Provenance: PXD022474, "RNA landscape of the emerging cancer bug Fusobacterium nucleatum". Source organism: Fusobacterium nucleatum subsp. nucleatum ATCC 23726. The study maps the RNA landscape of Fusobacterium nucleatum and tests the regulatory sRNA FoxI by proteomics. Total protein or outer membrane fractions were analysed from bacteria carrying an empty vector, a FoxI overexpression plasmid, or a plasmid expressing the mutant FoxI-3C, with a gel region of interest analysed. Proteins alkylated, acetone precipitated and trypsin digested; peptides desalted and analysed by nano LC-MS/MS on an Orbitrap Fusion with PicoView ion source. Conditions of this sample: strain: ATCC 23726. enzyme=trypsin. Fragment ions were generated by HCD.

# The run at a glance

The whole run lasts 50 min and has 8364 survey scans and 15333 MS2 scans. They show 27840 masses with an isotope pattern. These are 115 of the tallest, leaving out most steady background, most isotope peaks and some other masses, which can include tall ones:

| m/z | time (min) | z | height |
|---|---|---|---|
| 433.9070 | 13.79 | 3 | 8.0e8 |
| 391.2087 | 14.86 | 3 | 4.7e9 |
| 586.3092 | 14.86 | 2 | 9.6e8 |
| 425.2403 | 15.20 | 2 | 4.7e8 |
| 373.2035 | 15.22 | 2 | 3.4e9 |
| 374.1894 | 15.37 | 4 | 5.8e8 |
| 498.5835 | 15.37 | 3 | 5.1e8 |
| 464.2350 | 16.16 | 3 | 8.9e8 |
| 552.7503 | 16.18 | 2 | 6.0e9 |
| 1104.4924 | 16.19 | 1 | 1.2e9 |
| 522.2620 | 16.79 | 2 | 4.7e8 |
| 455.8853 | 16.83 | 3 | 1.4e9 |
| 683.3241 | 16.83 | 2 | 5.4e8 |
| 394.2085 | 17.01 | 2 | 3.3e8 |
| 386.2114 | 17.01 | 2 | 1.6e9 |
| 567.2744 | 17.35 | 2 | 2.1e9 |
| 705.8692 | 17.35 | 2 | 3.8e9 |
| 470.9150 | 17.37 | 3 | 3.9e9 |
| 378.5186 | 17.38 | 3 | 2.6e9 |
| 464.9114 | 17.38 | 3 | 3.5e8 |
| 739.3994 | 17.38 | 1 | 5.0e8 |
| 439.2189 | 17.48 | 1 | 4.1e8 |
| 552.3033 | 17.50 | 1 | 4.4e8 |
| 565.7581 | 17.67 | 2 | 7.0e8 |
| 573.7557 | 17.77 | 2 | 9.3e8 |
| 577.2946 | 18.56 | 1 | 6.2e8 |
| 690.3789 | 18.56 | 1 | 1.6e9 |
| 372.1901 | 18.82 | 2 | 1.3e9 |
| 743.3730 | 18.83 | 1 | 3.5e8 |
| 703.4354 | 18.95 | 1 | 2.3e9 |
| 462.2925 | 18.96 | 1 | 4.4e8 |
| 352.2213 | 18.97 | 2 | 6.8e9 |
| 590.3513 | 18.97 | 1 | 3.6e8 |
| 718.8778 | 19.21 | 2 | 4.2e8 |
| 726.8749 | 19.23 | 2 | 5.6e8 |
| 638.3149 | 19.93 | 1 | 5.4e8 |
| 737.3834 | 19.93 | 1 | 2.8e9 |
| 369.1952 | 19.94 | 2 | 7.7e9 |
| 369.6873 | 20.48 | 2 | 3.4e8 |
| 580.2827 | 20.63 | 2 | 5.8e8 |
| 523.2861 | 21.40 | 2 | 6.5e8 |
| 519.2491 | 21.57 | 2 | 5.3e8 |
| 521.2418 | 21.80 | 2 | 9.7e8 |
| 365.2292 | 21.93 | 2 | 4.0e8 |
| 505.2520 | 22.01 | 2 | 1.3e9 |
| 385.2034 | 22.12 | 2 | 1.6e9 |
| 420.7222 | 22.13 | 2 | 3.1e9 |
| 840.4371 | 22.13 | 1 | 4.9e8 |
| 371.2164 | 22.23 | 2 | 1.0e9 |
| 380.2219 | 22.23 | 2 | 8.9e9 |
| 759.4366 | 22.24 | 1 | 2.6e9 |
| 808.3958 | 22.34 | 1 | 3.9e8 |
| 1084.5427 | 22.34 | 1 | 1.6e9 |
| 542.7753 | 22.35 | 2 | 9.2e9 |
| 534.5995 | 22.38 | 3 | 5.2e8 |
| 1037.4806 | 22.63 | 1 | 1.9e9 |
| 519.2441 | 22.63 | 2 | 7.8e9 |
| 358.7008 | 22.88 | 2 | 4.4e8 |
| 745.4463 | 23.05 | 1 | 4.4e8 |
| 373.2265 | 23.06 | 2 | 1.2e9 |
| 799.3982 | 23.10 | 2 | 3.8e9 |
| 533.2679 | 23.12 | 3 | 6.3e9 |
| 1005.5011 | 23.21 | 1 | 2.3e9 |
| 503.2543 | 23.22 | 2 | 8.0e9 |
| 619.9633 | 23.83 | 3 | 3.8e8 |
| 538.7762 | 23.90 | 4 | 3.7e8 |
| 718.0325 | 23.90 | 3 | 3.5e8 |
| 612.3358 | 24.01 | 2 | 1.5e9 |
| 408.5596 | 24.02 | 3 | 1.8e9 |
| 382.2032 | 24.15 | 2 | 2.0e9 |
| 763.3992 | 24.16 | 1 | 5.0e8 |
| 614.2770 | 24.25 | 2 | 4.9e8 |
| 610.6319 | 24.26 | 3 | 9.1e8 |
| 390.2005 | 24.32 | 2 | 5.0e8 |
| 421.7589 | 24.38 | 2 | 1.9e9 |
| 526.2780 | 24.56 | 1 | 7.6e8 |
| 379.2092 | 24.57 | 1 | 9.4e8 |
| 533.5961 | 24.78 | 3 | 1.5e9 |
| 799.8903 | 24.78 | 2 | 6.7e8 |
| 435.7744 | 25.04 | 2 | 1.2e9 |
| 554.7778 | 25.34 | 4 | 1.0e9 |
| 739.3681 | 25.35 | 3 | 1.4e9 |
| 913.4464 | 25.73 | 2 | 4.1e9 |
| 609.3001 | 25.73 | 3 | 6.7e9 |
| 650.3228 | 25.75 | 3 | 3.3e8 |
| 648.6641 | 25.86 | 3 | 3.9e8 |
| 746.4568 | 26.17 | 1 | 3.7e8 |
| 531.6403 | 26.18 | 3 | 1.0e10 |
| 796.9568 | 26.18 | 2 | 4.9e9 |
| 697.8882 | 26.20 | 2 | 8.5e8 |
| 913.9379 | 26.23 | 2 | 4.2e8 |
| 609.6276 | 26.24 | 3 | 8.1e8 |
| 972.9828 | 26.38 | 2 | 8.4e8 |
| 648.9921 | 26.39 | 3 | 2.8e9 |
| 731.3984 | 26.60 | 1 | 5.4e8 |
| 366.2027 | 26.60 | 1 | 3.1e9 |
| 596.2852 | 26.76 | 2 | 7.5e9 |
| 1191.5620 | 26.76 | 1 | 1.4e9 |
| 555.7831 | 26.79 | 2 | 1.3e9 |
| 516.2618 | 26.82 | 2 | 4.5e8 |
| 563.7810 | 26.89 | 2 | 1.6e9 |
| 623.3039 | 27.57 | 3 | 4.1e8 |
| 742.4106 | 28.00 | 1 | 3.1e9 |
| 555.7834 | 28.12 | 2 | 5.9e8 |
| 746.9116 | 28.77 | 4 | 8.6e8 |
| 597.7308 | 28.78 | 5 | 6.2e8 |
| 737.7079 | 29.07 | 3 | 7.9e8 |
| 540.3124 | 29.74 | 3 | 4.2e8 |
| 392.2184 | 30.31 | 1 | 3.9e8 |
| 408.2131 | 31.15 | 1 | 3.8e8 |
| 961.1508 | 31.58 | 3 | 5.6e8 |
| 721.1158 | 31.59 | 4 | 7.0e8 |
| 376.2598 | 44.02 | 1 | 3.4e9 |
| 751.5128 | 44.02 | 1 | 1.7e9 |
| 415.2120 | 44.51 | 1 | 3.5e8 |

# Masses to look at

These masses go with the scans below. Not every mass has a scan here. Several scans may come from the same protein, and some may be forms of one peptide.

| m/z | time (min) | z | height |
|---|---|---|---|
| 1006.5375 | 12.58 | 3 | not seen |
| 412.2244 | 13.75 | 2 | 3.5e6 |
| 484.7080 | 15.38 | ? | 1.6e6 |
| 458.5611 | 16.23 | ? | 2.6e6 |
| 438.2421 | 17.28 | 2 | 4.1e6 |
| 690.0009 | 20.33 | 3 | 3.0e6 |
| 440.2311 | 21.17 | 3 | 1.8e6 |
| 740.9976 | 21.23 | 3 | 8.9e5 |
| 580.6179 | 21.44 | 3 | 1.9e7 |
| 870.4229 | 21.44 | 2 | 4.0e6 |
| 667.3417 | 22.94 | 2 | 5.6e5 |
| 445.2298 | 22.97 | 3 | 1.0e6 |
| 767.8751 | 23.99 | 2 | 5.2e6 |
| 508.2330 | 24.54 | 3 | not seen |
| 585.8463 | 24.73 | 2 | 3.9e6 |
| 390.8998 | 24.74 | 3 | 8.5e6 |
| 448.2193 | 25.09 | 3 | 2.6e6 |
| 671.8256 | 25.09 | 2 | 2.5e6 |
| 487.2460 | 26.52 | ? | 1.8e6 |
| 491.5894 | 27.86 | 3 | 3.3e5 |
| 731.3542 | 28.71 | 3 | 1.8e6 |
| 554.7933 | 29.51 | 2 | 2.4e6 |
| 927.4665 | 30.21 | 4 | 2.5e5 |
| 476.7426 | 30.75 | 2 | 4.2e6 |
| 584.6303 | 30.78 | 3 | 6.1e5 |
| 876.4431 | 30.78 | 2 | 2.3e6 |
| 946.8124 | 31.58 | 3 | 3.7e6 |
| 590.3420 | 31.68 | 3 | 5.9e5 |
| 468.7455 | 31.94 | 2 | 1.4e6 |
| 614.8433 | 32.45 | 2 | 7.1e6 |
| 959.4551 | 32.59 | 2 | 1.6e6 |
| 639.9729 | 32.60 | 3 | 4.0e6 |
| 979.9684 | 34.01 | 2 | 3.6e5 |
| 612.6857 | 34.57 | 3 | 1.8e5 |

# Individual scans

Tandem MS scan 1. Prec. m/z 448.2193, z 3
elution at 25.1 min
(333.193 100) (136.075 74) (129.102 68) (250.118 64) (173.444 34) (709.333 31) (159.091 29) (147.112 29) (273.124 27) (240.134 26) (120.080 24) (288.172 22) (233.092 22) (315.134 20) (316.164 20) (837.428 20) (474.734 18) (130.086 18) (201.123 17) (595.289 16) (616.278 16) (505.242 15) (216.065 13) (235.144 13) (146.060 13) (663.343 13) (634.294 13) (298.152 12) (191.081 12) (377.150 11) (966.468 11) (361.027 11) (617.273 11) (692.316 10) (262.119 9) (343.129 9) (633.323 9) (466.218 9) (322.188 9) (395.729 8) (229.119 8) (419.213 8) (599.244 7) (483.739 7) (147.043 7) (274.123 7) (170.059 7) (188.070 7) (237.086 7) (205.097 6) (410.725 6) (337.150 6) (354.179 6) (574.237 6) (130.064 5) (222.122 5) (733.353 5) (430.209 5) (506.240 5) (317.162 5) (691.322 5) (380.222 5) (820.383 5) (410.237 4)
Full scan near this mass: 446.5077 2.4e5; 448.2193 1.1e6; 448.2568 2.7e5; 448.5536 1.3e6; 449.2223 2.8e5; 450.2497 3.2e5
Peak assignments: y(1) 147.11, y(2) 333.19, y(4) 595.29, y(4)²⁺ 298.15, y(5) 709.33, y(6) 837.43, y(6)²⁺ 419.21, y(7) 966.47, y(7)²⁺ 483.74, y(1)-H2O 129.10, y(1)-NH3 130.09, y(2)-NH3 316.16, y(3)-H2O 430.21, y(5)-H2O 691.32, y(7)-H2O²⁺ 474.73, a(2) 250.12, VE-CO internal 201.12, VE internal 229.12, NF internal 262.12, NFD internal 377.15, KNFD internal 505.24, immonium F 120.08, immonium Y 136.08, immonium W 159.09
Likeliest peptide: NYVEKNFDWK
Probability correct: 0.99

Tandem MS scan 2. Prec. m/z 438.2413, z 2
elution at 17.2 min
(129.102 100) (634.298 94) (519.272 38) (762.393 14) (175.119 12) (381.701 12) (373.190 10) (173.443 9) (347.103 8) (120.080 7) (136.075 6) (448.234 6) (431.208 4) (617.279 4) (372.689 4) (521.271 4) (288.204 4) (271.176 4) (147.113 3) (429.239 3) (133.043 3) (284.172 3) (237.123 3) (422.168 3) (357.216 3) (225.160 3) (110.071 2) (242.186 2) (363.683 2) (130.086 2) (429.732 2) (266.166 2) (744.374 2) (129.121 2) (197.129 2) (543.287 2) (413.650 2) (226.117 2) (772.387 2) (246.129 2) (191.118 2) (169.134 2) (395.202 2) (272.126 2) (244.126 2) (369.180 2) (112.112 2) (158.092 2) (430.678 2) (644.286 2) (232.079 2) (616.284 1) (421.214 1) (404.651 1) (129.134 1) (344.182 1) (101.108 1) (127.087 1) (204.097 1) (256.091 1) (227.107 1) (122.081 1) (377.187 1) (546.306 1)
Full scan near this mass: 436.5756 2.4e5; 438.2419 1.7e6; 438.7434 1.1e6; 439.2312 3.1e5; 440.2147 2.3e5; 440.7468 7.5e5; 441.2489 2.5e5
Peak assignments: y(1) 175.12, y(2) 288.20, y(3) 448.23, y(4) 519.27, y(5) 634.30, y(6) 762.39, y(6)²⁺ 381.70, b(2) 242.19, b(3) 357.22, y(1)-NH3 158.09, y(2)-NH3 271.18, y(3)-NH3 431.21, y(5)-H2O 616.28, y(6)-NH3²⁺ 373.19, b(2)-NH3 225.16, p-H2O²⁺ 429.24, p-NH3²⁺ 429.73, DAC[Carbamidomethyl] internal 347.10, immonium K 101.11, immonium C(cam) 133.04
Likeliest peptide: LKDAC[Carbamidomethyl]LR
Probability correct: 0.99

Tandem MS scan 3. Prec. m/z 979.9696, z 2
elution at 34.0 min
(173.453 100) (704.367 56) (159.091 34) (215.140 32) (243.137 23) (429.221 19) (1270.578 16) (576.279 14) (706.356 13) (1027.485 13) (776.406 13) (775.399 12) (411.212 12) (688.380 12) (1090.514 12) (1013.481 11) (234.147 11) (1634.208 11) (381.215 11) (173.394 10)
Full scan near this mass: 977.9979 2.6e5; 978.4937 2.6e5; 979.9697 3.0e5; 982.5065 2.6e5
Peak assignments: y(2) 234.15, y(3) 381.22, y(6) 704.37, y(7) 775.40, y(9) 1027.49, y(11) 1270.58, b(2) 243.14, b(3) 429.22, b(4) 576.28, b(3)-H2O 411.21, a(2) 215.14, immonium W 159.09
Likeliest peptide: [Acetyl]-SIWFINEHDAPPEFSK
Probability correct: 0.85

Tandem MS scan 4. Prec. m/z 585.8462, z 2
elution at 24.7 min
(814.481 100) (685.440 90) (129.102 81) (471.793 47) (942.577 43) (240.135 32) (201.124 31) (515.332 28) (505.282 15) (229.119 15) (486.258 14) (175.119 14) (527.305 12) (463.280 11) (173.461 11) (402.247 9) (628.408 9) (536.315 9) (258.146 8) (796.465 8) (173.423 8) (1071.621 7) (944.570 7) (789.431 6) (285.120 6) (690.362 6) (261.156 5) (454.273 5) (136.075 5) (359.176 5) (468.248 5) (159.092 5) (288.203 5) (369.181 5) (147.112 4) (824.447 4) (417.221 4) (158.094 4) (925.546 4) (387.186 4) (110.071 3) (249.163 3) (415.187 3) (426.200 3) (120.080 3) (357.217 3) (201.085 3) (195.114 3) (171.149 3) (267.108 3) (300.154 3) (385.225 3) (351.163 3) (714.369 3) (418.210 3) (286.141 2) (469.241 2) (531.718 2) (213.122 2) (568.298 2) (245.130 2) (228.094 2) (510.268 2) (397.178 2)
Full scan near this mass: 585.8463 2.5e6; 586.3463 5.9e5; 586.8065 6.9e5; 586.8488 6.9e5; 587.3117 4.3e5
Peak assignments: y(1) 175.12, y(2) 288.20, y(3) 402.25, y(4) 515.33, y(6) 685.44, y(7) 814.48, y(8) 942.58, y(8)²⁺ 471.79, y(9) 1071.62, y(9)²⁺ 536.32, b(2) 229.12, b(3) 357.22, b(4) 486.26, b(7)²⁺ 385.23, y(1)-NH3 158.09, y(7)-H2O 796.47, y(8)-NH3 925.55, y(8)-NH3²⁺ 463.28, y(9)-H2O²⁺ 527.31, b(4)-H2O 468.25, a(2) 201.12, EK-H2O internal 240.14, EK internal 258.15, EGI internal 300.15, EKE-H2O internal 369.18, EKE internal 387.19
Likeliest peptide: VEKEGILNIR
Probability correct: 0.99

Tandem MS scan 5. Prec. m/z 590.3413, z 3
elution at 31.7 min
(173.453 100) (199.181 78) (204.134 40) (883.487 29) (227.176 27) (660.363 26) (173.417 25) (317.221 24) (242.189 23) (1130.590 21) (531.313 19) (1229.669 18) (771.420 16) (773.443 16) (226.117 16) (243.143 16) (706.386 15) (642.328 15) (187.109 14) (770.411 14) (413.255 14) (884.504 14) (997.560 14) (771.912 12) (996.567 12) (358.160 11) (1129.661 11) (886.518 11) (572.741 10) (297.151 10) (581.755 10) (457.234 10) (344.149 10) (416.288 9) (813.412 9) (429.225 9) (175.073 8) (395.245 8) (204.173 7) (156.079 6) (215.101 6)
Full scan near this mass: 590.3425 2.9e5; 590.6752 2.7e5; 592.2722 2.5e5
Peak assignments: y(2) 204.13, y(3) 317.22, y(4) 416.29, y(5) 531.31, y(6) 660.36, y(7) 773.44, y(8) 886.52, y(10) 1130.59, y(11) 1229.67, y(14)²⁺ 771.91, b(2) 227.18, b(8) 883.49, b(9) 996.57, y(2)-NH3 187.11, y(9)-H2O 997.56, a(2) 199.18, VD internal 215.10, NK internal 243.14, DEI internal 358.16
Likeliest peptide: ILANKVDEIIEN[Deamidated]VLKG
Probability correct: 0.99

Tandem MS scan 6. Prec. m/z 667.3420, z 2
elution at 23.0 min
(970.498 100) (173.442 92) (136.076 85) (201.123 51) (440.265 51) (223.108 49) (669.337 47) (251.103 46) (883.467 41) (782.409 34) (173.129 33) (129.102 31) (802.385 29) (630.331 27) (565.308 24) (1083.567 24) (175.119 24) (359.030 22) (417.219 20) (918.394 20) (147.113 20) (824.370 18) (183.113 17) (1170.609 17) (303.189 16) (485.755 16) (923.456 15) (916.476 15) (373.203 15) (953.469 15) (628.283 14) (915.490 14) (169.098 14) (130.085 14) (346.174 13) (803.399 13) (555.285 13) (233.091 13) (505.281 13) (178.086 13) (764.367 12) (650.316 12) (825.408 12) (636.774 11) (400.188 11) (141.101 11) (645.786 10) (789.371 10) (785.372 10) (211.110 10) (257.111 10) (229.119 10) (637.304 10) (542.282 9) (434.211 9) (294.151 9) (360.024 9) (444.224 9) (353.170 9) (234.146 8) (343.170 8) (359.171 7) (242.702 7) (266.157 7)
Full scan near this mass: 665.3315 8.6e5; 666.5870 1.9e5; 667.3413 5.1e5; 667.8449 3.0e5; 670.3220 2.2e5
Peak assignments: y(1) 147.11, y(4) 440.27, y(5) 555.29, y(6) 669.34, y(7) 782.41, y(8) 883.47, y(9) 970.50, y(9)²⁺ 485.76, y(10) 1083.57, y(11) 1170.61, b(2) 251.10, y(1)-H2O 129.10, y(1)-NH3 130.09, y(9)-NH3 953.47, b(2)-H2O 233.09, b(3)-H2O 346.17, a(2) 223.11, SI-CO internal 173.13, SI-H2O internal 183.11, SI internal 201.12, immonium Y 136.08
Likeliest peptide: YSISTLNDHGVK
Probability correct: 0.99

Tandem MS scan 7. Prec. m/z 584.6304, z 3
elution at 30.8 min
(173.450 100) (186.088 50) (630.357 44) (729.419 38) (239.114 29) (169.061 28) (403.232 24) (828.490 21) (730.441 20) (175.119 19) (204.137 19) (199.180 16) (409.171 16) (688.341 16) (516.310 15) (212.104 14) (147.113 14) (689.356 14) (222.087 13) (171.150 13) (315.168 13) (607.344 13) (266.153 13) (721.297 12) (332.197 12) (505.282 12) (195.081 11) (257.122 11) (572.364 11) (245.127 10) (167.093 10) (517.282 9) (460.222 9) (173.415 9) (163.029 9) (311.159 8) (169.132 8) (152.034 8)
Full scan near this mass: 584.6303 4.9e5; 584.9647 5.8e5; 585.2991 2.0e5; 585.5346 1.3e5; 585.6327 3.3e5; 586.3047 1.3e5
Peak assignments: y(1) 147.11, y(2) 204.14, y(3) 332.20, y(4) 403.23, y(5) 516.31, y(6) 630.36, y(7) 729.42, y(8) 828.49, b(2) 186.09, b(3) 257.12, y(3)-NH3 315.17, b(2)-NH3 169.06, b(3)-H2O 239.11, NM[Oxidation]VV internal 460.22
Likeliest peptide: GQASATFNM[Oxidation]VVNLAQGK
Probability correct: 0.99

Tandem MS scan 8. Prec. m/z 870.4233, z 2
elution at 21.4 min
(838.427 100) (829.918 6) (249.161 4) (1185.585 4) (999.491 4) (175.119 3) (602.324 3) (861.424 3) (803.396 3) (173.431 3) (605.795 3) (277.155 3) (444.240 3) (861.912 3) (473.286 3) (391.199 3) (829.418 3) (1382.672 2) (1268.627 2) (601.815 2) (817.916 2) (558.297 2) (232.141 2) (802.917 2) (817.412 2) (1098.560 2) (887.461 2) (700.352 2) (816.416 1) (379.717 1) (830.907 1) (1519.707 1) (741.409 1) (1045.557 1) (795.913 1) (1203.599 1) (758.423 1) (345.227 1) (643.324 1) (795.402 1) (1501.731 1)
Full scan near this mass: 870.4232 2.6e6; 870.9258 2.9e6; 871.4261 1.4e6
Peak assignments: y(1) 175.12, y(2) 232.14, y(3) 345.23, y(4) 473.29, y(5) 602.32, y(6) 758.42, y(7) 887.46, y(7)²⁺ 444.24, y(9)²⁺ 558.30, y(10)²⁺ 601.82, b(2) 277.16, b(3) 391.20, y(6)-NH3 741.41, y(8)-NH3 999.49, y(9)-NH3 1098.56, y(10)-NH3 1185.59, b(13)-CH4SO 1501.73, a(2) 249.16, p-CH4SO²⁺ 838.43, p-H2O²⁺ 861.42, p-NH3²⁺ 861.91
Likeliest peptide: LYNM[Oxidation]SVEEREQLGR
Probability correct: 0.99

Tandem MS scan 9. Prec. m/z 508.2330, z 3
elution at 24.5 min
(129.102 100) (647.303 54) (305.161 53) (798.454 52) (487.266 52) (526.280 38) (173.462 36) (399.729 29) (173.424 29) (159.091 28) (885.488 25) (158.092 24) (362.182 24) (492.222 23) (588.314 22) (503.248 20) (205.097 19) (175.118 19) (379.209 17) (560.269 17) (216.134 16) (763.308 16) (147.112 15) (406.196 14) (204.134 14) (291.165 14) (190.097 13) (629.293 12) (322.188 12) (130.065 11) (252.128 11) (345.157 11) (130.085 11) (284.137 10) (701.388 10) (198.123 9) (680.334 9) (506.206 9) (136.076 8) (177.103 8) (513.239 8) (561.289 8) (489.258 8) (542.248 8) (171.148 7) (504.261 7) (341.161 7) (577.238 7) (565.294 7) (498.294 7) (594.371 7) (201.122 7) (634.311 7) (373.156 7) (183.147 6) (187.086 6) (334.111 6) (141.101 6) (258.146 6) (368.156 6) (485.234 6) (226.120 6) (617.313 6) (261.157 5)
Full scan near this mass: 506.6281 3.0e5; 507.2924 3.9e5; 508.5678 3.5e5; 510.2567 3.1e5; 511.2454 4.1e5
Peak assignments: y(1) 147.11, y(3) 291.17, y(4) 406.20, y(5) 503.25, y(5)²⁺ 252.13, y(6) 560.27, y(7) 647.30, b(5) 577.24, b(6) 763.31, y(1)-H2O 129.10, y(1)-NH3 130.09, y(5)-H2O 485.23, y(7)-H2O 629.29, b(2)-H2O 226.12, b(3)-H2O 373.16, a(2) 216.13, LSG internal 258.15, M[Oxidation]DA internal 334.11, immonium W 159.09
Likeliest peptide: DKM[Oxidation]DAWLSGPN[Deamidated]GSK
Probability correct: 0.98

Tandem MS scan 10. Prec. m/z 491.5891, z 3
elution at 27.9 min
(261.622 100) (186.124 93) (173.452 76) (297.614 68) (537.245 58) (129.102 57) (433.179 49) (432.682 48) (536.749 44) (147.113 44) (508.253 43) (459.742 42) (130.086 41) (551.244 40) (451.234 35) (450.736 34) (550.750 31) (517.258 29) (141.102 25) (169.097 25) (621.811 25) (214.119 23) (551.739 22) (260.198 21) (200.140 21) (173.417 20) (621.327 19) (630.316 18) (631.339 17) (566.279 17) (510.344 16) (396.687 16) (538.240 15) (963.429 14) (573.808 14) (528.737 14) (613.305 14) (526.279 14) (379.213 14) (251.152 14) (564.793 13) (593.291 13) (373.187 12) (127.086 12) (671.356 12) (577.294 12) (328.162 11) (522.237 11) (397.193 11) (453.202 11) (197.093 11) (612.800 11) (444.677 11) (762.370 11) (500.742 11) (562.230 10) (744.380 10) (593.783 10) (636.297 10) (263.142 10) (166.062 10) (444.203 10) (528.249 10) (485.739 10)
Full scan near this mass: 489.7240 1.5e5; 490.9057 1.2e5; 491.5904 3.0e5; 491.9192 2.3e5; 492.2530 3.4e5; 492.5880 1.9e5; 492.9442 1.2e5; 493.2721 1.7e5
Peak assignments: y(1) 147.11, y(2) 260.20, y(4) 510.34, y(6) 762.37, y(8)²⁺ 459.74, y(11)²⁺ 630.32, b(2) 214.12, b(3) 328.16, b(9) 963.43, b(10)²⁺ 550.75, y(1)-H2O 129.10, y(1)-NH3 130.09, y(6)-H2O 744.38, y(6)-NH3²⁺ 373.19, y(8)-H2O²⁺ 450.74, y(8)-NH3²⁺ 451.23, y(9)-NH3²⁺ 508.25, y(10)-NH3²⁺ 564.79, y(11)-H2O²⁺ 621.33, y(11)-NH3²⁺ 621.81, y(12)-NH3²⁺ 671.36, b(2)-NH3 197.09, a(2) 186.12
Likeliest peptide: NVNINGVDVHILK plus a calcium ion in place of two protons (+37.947 Da), site not determined
Probability correct: 0.90

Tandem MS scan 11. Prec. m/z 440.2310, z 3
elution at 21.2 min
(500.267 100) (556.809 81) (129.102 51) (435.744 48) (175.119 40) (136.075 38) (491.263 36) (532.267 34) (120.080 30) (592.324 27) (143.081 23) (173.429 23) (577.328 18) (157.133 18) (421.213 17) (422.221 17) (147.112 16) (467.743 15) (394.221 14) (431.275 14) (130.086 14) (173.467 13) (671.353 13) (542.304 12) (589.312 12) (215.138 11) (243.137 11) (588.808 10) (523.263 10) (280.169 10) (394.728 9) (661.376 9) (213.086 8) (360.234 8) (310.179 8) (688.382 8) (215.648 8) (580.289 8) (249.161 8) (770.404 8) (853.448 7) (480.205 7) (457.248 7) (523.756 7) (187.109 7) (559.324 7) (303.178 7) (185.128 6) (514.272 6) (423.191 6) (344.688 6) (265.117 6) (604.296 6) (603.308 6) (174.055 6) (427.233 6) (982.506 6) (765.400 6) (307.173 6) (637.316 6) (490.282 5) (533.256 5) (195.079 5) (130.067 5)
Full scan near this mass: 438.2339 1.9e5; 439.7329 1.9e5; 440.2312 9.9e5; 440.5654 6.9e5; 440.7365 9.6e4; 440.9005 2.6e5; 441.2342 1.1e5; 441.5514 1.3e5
Peak assignments: y(1) 175.12, y(3)²⁺ 215.65, y(4) 559.32, y(4)²⁺ 280.17, y(5) 688.38, y(5)²⁺ 344.69, y(6)²⁺ 394.22, y(7)²⁺ 467.74, y(8)²⁺ 532.27, y(9)²⁺ 588.81, b(2) 143.08, y(4)-NH3 542.30, y(5)-NH3 671.35, y(6)-NH3 770.40, y(7)-CH4SO²⁺ 435.74, y(8)-CH4SO²⁺ 500.27, y(8)-H2O²⁺ 523.26, y(8)-NH3²⁺ 523.76, y(9)-CH4SO²⁺ 556.81, y(9)-NH3²⁺ 580.29, y(9)²⁺ M+1 589.31
Likeliest peptide: AAIEM[Oxidation]VEEVRR
Probability correct: 0.99

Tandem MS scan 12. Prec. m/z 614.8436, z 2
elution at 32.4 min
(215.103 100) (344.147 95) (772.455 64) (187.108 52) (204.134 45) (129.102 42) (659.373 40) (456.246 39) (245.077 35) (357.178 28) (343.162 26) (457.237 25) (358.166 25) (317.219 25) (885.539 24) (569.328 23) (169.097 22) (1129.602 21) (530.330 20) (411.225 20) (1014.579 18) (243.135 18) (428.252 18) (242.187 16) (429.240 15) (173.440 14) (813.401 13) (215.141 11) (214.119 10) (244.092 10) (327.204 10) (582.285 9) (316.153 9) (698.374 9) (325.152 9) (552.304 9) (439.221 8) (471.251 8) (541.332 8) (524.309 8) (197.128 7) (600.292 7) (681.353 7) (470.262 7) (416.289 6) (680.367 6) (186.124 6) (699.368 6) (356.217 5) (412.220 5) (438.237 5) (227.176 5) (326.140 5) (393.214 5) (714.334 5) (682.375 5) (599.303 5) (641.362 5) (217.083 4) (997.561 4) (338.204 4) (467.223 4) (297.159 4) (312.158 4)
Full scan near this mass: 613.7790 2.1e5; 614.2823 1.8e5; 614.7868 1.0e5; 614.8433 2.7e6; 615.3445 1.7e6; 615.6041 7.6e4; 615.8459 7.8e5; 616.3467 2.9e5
Compared with scan 5, this peptide measures about 540.33 Da lighter. The peaks in common include that scan's y(2), y(3) and y(4).
Peak assignments: y(2) 204.13, y(3) 317.22, y(4) 416.29, y(5) 530.33, y(6) 659.37, y(7) 772.46, y(8) 885.54, y(9) 1014.58, y(10) 1129.60, b(2) 215.10, b(3) 344.15, b(4) 457.24, b(7) 813.40, y(2)-H2O 186.12, y(6)-H2O 641.36, y(9)-NH3 997.56, b(3)-H2O 326.14, b(4)-H2O 439.22, b(5)-H2O 552.30, b(6)-H2O 681.35, a(2) 187.11, a(3) 316.15, NV internal 214.12, EI-CO internal 215.14, DE-CO internal 217.08, II internal 227.18, LK internal 242.19, EI internal 243.14, EN internal 244.09, DE internal 245.08, ENV-H2O internal 325.15, NVL internal 327.20, ENV internal 343.16, EII internal 356.22, IEN internal 357.18, IENV internal 456.25, IIEN internal 470.26
Likeliest peptide: VDEIIENVLKG
Probability correct: 0.99

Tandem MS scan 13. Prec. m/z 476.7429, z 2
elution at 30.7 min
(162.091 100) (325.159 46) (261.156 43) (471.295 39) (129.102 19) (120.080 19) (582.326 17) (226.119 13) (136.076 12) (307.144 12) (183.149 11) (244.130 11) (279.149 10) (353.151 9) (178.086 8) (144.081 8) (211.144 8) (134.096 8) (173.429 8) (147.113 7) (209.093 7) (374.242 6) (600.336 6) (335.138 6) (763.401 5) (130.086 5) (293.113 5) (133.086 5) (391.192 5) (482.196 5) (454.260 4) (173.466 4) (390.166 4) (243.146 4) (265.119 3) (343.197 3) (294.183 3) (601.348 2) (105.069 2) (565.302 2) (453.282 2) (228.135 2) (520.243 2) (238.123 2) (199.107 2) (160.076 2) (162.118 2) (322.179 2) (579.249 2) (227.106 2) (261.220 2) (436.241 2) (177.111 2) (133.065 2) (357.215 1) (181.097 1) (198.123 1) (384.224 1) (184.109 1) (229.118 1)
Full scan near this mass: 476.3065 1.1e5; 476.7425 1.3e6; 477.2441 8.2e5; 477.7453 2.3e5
Peak assignments: y(1) 147.11, y(2) 261.16, y(3) 374.24, y(4) 471.30, y(5) 600.34, y(6) 763.40, b(2) 353.15, b(3) 482.20, b(4) 579.25, y(1)-H2O 129.10, y(1)-NH3 130.09, y(2)-H2O 243.15, y(2)-NH3 244.13, y(3)-NH3 357.22, y(4)-H2O 453.28, y(5)-H2O 582.33, b(2)-H2O 335.14, a(1) 162.09, a(2) 325.16, PI-CO internal 183.15, EP-CO internal 199.11, EP-H2O internal 209.09, PI internal 211.14, EP internal 227.11, IN internal 228.14, YE-CO internal 265.12, YE internal 293.11, YEP internal 390.17, immonium F 120.08, immonium Y 136.08
Likeliest peptide: [Acetyl]-FYEPINK
Probability correct: 0.90

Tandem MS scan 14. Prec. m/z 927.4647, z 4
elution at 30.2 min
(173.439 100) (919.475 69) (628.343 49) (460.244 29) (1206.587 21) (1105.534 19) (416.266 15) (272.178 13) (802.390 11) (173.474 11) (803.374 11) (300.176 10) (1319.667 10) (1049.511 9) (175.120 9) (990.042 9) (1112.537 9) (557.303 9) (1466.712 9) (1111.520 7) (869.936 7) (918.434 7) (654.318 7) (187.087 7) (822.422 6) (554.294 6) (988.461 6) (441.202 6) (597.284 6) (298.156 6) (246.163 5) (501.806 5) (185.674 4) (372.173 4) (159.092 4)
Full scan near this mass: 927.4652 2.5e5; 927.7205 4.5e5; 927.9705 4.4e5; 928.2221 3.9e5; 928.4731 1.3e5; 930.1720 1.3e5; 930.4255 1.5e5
Peak assignments: y(1) 175.12, y(4) 416.27, y(6) 628.34, y(8) 822.42, y(9) 919.48, y(9)²⁺ 460.24, y(11) 1105.53, y(12) 1206.59, y(13) 1319.67, y(14) 1466.71, b(2) 300.18, b(4) 557.30, b(9) 1111.52, y(21)-NH3²⁺ 1112.54, b(5)-NH3 654.32, a(2) 272.18, PDLD internal 441.20, immonium W 159.09
Likeliest peptide: LWKENPDLDLNKDGVIQYVM[Oxidation]LTGEPGHPDAVAR
Probability correct: 0.90

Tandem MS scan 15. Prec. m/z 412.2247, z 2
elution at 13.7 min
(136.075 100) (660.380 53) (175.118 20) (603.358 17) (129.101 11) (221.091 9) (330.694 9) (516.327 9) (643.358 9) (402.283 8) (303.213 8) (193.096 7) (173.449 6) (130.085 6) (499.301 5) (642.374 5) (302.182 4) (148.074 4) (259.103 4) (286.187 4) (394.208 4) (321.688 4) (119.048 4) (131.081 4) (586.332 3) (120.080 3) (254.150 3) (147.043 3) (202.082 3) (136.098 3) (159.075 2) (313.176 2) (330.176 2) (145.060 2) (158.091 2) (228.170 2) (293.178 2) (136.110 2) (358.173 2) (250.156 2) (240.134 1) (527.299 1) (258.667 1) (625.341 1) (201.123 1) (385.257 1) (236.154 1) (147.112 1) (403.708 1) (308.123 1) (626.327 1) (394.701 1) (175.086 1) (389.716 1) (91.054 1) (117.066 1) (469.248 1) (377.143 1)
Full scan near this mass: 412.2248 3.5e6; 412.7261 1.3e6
Peak assignments: y(1) 175.12, y(2) 303.21, y(3) 402.28, y(4) 516.33, y(4)²⁺ 258.67, y(5) 603.36, y(5)²⁺ 302.18, y(6) 660.38, y(6)²⁺ 330.69, b(2) 221.09, b(3) 308.12, y(1)-NH3 158.09, y(2)-NH3 286.19, y(3)-NH3 385.26, y(4)-NH3 499.30, y(4)-NH3²⁺ 250.16, y(5)-NH3 586.33, y(5)-H2O²⁺ 293.18, y(6)-H2O 642.37, y(6)-NH3 643.36, y(6)-H2O²⁺ 321.69, a(2) 193.10, p-NH3²⁺ 403.71, GS-CO internal 117.07, GS internal 145.06, SN internal 202.08, VK internal 228.17, GSN internal 259.10, GSNV internal 358.17, immonium Y 136.08
Likeliest peptide: YGSNVKR
Probability correct: 0.99

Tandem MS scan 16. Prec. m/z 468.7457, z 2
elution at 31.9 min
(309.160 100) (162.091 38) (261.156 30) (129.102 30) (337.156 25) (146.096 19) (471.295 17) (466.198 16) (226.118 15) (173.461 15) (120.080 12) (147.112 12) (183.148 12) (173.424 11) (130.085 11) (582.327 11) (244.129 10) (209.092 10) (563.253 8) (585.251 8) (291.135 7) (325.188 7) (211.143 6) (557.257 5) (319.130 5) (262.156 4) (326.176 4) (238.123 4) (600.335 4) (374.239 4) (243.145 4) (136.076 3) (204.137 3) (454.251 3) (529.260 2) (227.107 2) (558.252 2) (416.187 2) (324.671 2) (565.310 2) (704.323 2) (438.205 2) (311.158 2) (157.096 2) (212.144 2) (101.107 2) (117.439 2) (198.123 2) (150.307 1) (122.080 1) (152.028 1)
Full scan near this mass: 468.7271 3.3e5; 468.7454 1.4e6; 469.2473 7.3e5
Compared with scan 13, the neutral mass is about 15.99 Da lighter. Shared peaks include scan 13's y(1), y(2), y(3), y(4) and y(5). Moved by the same mass: scan 13's b(2) to 337.16, b(3) to 466.20, b(4) to 563.25.
Peak assignments: y(1) 147.11, y(2) 261.16, y(3) 374.24, y(4) 471.30, y(5) 600.34, b(2) 337.16, b(3) 466.20, b(4) 563.25, y(1)-H2O 129.10, y(1)-NH3 130.09, y(2)-H2O 243.15, y(2)-NH3 244.13, y(5)-H2O 582.33, a(1) 146.10, a(2) 309.16, a(3) 438.21, PI-CO internal 183.15, PI internal 211.14, PIN internal 325.19, immonium K 101.11, immonium F 120.08, immonium Y 136.08, PI internal M+1 212.14
Likeliest peptide: [Delta:H(2)C(2)]-FYEPINK
Probability correct: 0.90

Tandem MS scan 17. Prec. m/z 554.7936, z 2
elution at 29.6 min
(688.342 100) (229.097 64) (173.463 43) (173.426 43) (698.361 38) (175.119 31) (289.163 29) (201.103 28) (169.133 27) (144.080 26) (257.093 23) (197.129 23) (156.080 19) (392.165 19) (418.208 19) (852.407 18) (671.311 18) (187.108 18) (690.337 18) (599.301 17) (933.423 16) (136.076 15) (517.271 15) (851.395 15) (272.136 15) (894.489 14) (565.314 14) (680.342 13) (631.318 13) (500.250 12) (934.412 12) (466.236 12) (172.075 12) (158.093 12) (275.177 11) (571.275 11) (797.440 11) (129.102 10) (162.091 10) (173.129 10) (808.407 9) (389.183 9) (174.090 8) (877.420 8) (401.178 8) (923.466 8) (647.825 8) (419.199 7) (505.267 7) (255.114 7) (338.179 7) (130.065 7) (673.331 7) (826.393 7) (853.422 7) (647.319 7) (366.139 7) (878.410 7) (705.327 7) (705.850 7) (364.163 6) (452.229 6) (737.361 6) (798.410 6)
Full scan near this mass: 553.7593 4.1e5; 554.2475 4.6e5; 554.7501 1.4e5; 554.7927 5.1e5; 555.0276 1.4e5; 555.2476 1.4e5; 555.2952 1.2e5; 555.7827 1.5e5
Peak assignments: y(1) 175.12, y(2) 289.16, y(3) 452.23, y(4) 599.30, y(5) 698.36, y(6) 797.44, y(7) 894.49, y(1)-NH3 158.09, y(2)-NH3 272.14, a(2) 187.11, immonium Y 136.08
Likeliest peptide: DVPVVFYNR
Probability correct: 0.99

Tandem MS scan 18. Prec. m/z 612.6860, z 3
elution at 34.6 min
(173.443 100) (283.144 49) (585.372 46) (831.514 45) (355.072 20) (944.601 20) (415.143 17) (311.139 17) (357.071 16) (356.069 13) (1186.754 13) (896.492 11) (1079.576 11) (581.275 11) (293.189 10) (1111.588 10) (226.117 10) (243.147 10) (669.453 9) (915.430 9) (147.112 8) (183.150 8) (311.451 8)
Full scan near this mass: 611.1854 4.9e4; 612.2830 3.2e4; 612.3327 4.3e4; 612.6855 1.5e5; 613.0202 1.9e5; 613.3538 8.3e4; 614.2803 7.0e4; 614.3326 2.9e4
Peak assignments: y(5) 585.37, y(5)²⁺ 293.19, y(7) 831.51, y(8) 944.60, y(10) 1186.75, b(2) 311.14, a(2) 283.14, NK internal 243.15
Likeliest peptide: FYEPINKIFVPSLLR
Probability correct: 0.90

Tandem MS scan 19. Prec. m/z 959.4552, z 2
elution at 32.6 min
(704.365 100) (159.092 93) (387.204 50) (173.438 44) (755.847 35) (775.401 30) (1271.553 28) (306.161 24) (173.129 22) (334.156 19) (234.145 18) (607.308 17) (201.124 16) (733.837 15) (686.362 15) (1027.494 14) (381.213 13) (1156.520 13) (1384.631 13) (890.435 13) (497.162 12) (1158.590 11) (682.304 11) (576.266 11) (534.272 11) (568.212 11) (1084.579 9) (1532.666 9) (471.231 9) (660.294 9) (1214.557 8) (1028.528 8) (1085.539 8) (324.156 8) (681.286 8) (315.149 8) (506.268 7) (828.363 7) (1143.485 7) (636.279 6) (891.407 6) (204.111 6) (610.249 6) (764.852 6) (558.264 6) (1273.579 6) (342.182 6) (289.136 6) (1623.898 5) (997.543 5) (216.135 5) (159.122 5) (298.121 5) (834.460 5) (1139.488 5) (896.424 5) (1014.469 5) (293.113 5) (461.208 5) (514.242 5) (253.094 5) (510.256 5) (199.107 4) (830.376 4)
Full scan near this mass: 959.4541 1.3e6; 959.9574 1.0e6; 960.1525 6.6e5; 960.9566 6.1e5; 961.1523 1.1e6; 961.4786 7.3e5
Relative to scan 3, this peptide measures about 41.03 Da lighter. Shared peaks include that scan's y(2), y(3), y(6), y(7) and y(9).
Peak assignments: y(2) 234.15, y(3) 381.21, y(4) 510.26, y(5) 607.31, y(6) 704.37, y(7) 775.40, y(8) 890.44, y(9) 1027.49, y(9)²⁺ 514.24, y(10) 1156.52, y(11) 1271.55, y(11)²⁺ 636.28, y(12) 1384.63, b(2) 201.12, b(3) 387.20, b(4) 534.27, b(7) 891.41, b(10) 1214.56, y(2)-H2O 216.14, y(6)-H2O 686.36, y(10)-NH3 1139.49, a(2) 173.13, HD internal 253.09, WF-CO internal 306.16, PPE internal 324.16, WF internal 334.16, N[Deamidated]EHD internal 497.16, immonium W 159.09
Likeliest peptide: SIWFIN[Deamidated]EHDAPPEFSK
Probability correct: 0.99

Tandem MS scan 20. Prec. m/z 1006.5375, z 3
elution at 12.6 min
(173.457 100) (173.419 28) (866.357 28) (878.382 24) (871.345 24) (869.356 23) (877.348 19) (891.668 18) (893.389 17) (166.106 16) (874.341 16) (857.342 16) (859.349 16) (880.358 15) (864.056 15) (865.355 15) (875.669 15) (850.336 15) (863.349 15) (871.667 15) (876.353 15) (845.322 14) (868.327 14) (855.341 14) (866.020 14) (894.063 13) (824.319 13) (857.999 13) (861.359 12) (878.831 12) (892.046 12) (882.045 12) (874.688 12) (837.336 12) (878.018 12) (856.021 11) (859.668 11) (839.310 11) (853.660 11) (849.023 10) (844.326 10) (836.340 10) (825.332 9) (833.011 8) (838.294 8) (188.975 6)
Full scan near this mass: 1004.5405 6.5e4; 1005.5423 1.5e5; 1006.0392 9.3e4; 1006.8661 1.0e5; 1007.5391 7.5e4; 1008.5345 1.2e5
Peak assignments: none
Likeliest peptide: unknown

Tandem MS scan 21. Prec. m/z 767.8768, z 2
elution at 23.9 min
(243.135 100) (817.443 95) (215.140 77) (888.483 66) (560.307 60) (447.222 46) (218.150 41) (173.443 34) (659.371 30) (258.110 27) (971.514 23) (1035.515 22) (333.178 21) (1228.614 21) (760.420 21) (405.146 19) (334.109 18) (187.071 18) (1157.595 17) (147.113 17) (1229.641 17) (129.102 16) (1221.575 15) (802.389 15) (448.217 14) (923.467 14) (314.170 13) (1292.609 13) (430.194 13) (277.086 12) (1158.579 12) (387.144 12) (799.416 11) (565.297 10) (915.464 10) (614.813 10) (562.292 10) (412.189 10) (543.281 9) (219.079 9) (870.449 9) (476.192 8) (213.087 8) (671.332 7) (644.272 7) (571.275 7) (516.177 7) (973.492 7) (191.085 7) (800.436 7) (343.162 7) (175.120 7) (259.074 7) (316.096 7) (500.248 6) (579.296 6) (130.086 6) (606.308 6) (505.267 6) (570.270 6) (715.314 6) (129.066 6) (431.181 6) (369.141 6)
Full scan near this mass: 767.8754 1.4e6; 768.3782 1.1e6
Peak assignments: y(1) 147.11, y(2) 218.15, y(3) 333.18, y(4) 447.22, y(5) 560.31, y(6) 659.37, y(7) 760.42, y(8) 817.44, y(9) 888.48, y(10) 1035.52, y(12) 1221.58, y(13) 1292.61, b(2) 243.14, b(3) 314.17, y(1)-H2O 129.10, y(1)-NH3 130.09, y(4)-NH3 430.19, y(5)-NH3 543.28, y(8)-H2O 799.42, y(10)-CH4SO 971.51, y(13)-CH4SO 1228.61, a(2) 215.14, AG internal 129.07, GE internal 187.07, M[Oxidation]A-CO internal 191.09, M[Oxidation]A internal 219.08, EAG internal 258.11, EM[Oxidation]-H2O internal 259.07, EM[Oxidation] internal 277.09, GEM[Oxidation]-H2O internal 316.10, GEM[Oxidation] internal 334.11, LND internal 343.16, AGEM[Oxidation] internal 405.15
Likeliest peptide: IEAGEM[Oxidation]AGTVLNDAK
Probability correct: 0.99

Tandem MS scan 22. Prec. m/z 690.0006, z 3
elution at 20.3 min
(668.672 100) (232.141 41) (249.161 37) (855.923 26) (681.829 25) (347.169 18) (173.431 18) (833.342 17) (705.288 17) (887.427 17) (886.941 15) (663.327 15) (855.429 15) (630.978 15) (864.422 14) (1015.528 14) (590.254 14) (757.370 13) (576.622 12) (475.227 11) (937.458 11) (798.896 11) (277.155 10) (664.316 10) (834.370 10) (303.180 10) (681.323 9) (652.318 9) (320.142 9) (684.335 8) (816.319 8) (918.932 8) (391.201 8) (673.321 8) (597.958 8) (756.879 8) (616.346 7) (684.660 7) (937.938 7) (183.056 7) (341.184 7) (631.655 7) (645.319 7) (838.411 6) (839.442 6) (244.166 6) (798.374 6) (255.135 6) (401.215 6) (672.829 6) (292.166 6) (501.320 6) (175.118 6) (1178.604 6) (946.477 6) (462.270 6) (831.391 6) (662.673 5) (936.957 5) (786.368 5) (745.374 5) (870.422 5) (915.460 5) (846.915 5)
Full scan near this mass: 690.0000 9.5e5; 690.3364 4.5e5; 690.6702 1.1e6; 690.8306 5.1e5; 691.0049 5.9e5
Relative to scan 8, this peptide measures about 328.15 Da heavier. Recurring here: scan 8's b(2), b(3), y(1) and y(2).
Peak assignments: y(1) 175.12, y(2) 232.14, y(3) 347.17, y(7)²⁺ 401.22, y(11)²⁺ 672.83, b(2) 277.16, b(3) 391.20, b(15)²⁺ 918.93, y(11)-NH3²⁺ 664.32, y(13)-H2O²⁺ 756.88, y(13)-NH3²⁺ 757.37, y(15)-H2O²⁺ 887.43, a(2) 249.16, p-CH4SO³⁺ 668.67, p-NH3³⁺ 684.34
Likeliest peptide: LYNM[Oxidation]SVEEREQLGRN[Deamidated]GR
Probability correct: 0.70

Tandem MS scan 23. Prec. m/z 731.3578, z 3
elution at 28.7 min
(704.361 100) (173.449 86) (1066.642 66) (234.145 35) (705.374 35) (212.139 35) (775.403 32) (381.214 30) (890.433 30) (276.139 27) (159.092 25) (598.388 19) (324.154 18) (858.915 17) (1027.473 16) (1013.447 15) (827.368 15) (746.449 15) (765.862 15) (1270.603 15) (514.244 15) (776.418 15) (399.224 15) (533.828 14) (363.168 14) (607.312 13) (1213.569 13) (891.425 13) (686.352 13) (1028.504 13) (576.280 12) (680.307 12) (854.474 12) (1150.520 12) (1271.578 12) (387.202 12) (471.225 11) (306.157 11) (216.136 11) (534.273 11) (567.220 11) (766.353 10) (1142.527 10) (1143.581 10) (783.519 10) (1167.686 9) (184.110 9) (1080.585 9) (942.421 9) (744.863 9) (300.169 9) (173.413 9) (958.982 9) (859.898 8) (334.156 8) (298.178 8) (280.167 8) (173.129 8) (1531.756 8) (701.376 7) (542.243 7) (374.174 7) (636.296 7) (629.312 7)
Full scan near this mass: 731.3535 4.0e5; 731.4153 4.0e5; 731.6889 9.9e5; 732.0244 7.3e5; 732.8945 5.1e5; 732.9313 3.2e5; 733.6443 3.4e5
Against scan 3, the neutral mass is about 233.13 Da heavier. The peaks in common include that scan's y(2), y(3), y(6), y(7) and y(9).
Peak assignments: y(2) 234.15, y(3) 381.21, y(5) 607.31, y(6) 704.36, y(7) 775.40, y(8) 890.43, y(9) 1027.47, y(9)²⁺ 514.24, y(13)²⁺ 765.86, y(14)²⁺ 858.92, b(2) 276.14, b(3) 363.17, b(12)²⁺ 744.86, y(2)-H2O 216.14, y(6)-H2O 686.35, b(2)-CH4SO 212.14, PPE internal 324.15, PEF internal 374.17, SIW internal 387.20, PPEF internal 471.23, SIWF internal 534.27, immonium W 159.09
Likeliest peptide: M[Oxidation]KSIWFINEHDAPPEFSK
Probability correct: 0.99

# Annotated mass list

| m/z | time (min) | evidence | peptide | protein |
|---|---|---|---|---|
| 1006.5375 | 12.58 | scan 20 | unknown | - |
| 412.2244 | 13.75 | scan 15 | YGSNVKR | Glycosyltransferase, group 1 family protein (D5RFG7) |
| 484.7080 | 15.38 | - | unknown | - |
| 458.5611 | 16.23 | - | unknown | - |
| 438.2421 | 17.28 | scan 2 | LKDAC[Carbamidomethyl]LR | Glycosyltransferase, group 1 family protein (D5RFG7) |
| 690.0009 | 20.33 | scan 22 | LYNM[Oxidation]SVEEREQLGRN[Deamidated]GR (uncertain) | Glycosyltransferase, group 1 family protein (D5RFG7), if the peptide is right |
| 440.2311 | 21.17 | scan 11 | AAIEM[Oxidation]VEEVRR | hppA |
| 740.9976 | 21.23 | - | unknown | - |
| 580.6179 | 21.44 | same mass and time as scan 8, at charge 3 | LYNM[Oxidation]SVEEREQLGR | Glycosyltransferase, group 1 family protein (D5RFG7) |
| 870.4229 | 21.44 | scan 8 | LYNM[Oxidation]SVEEREQLGR | Glycosyltransferase, group 1 family protein (D5RFG7) |
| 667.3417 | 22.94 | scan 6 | YSISTLNDHGVK | mglB |
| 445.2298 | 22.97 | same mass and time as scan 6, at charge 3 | YSISTLNDHGVK | mglB |
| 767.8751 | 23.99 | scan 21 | IEAGEM[Oxidation]AGTVLNDAK | mglB |
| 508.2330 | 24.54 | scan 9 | DKM[Oxidation]DAWLSGPN[Deamidated]GSK | mglB |
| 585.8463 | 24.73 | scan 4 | VEKEGILNIR | Glycosyltransferase, group 1 family protein (D5RFG7) |
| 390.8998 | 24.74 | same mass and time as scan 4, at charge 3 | VEKEGILNIR | Glycosyltransferase, group 1 family protein (D5RFG7) |
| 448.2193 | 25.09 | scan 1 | NYVEKNFDWK | Glycosyltransferase, group 1 family protein (D5RFG7) |
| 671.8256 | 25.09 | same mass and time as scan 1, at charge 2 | NYVEKNFDWK | Glycosyltransferase, group 1 family protein (D5RFG7) |
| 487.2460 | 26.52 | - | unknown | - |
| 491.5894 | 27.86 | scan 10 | NVNINGVDVHILK + a calcium ion in place of two protons (+37.947 Da) (site open) | Glycosyltransferase, group 1 family protein (D5RFG7) |
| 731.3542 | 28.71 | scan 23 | M[Oxidation]KSIWFINEHDAPPEFSK | Glycosyltransferase, group 1 family protein (D5RFG7) |
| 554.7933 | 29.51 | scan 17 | DVPVVFYNR | mglB |
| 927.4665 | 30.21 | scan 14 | LWKENPDLDLNKDGVIQYVM[Oxidation]LTGEPGHPDAVAR | mglB |
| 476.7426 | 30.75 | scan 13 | [Acetyl]-FYEPINK | Glycosyltransferase, group 1 family protein (D5RFG7) |
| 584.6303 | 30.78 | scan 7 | GQASATFNM[Oxidation]VVNLAQGK | mglB |
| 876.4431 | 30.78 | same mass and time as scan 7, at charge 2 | GQASATFNM[Oxidation]VVNLAQGK | mglB |
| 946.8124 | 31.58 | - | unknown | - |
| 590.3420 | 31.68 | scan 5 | ILANKVDEIIEN[Deamidated]VLKG | Glycosyltransferase, group 1 family protein (D5RFG7) |
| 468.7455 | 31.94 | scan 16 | [Delta:H(2)C(2)]-FYEPINK | Glycosyltransferase, group 1 family protein (D5RFG7) |
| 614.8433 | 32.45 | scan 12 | VDEIIENVLKG | Glycosyltransferase, group 1 family protein (D5RFG7) |
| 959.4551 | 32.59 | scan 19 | SIWFIN[Deamidated]EHDAPPEFSK | Glycosyltransferase, group 1 family protein (D5RFG7) |
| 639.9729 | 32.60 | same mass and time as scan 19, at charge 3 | SIWFIN[Deamidated]EHDAPPEFSK | Glycosyltransferase, group 1 family protein (D5RFG7) |
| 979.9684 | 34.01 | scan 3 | [Acetyl]-SIWFINEHDAPPEFSK | Glycosyltransferase, group 1 family protein (D5RFG7) |
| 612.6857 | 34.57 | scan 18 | FYEPINKIFVPSLLR | Glycosyltransferase, group 1 family protein (D5RFG7) |

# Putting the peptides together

- Scans 1, 2, 3, 4, 5, 8, 10, 12, 13, 15, 16, 18, 19 and 23: 12 peptides of Glycosyltransferase, group 1 family protein (HMPREF0397_1952, D5RFG7). These scans cover residues 1-18, 61-73, 77-83, 268-292, 354-374 and 378-403 of its 403 residues. Scan 22 may belong here too.
- Scans 6, 7, 9, 14, 17 and 21: 6 peptides of D-galactose/methyl-galactoside binding periplasmic protein MglB (mglB, D5RD12). These scans cover residues 119-127, 161-193, 196-207, 225-238 and 279-310 of its 341 residues.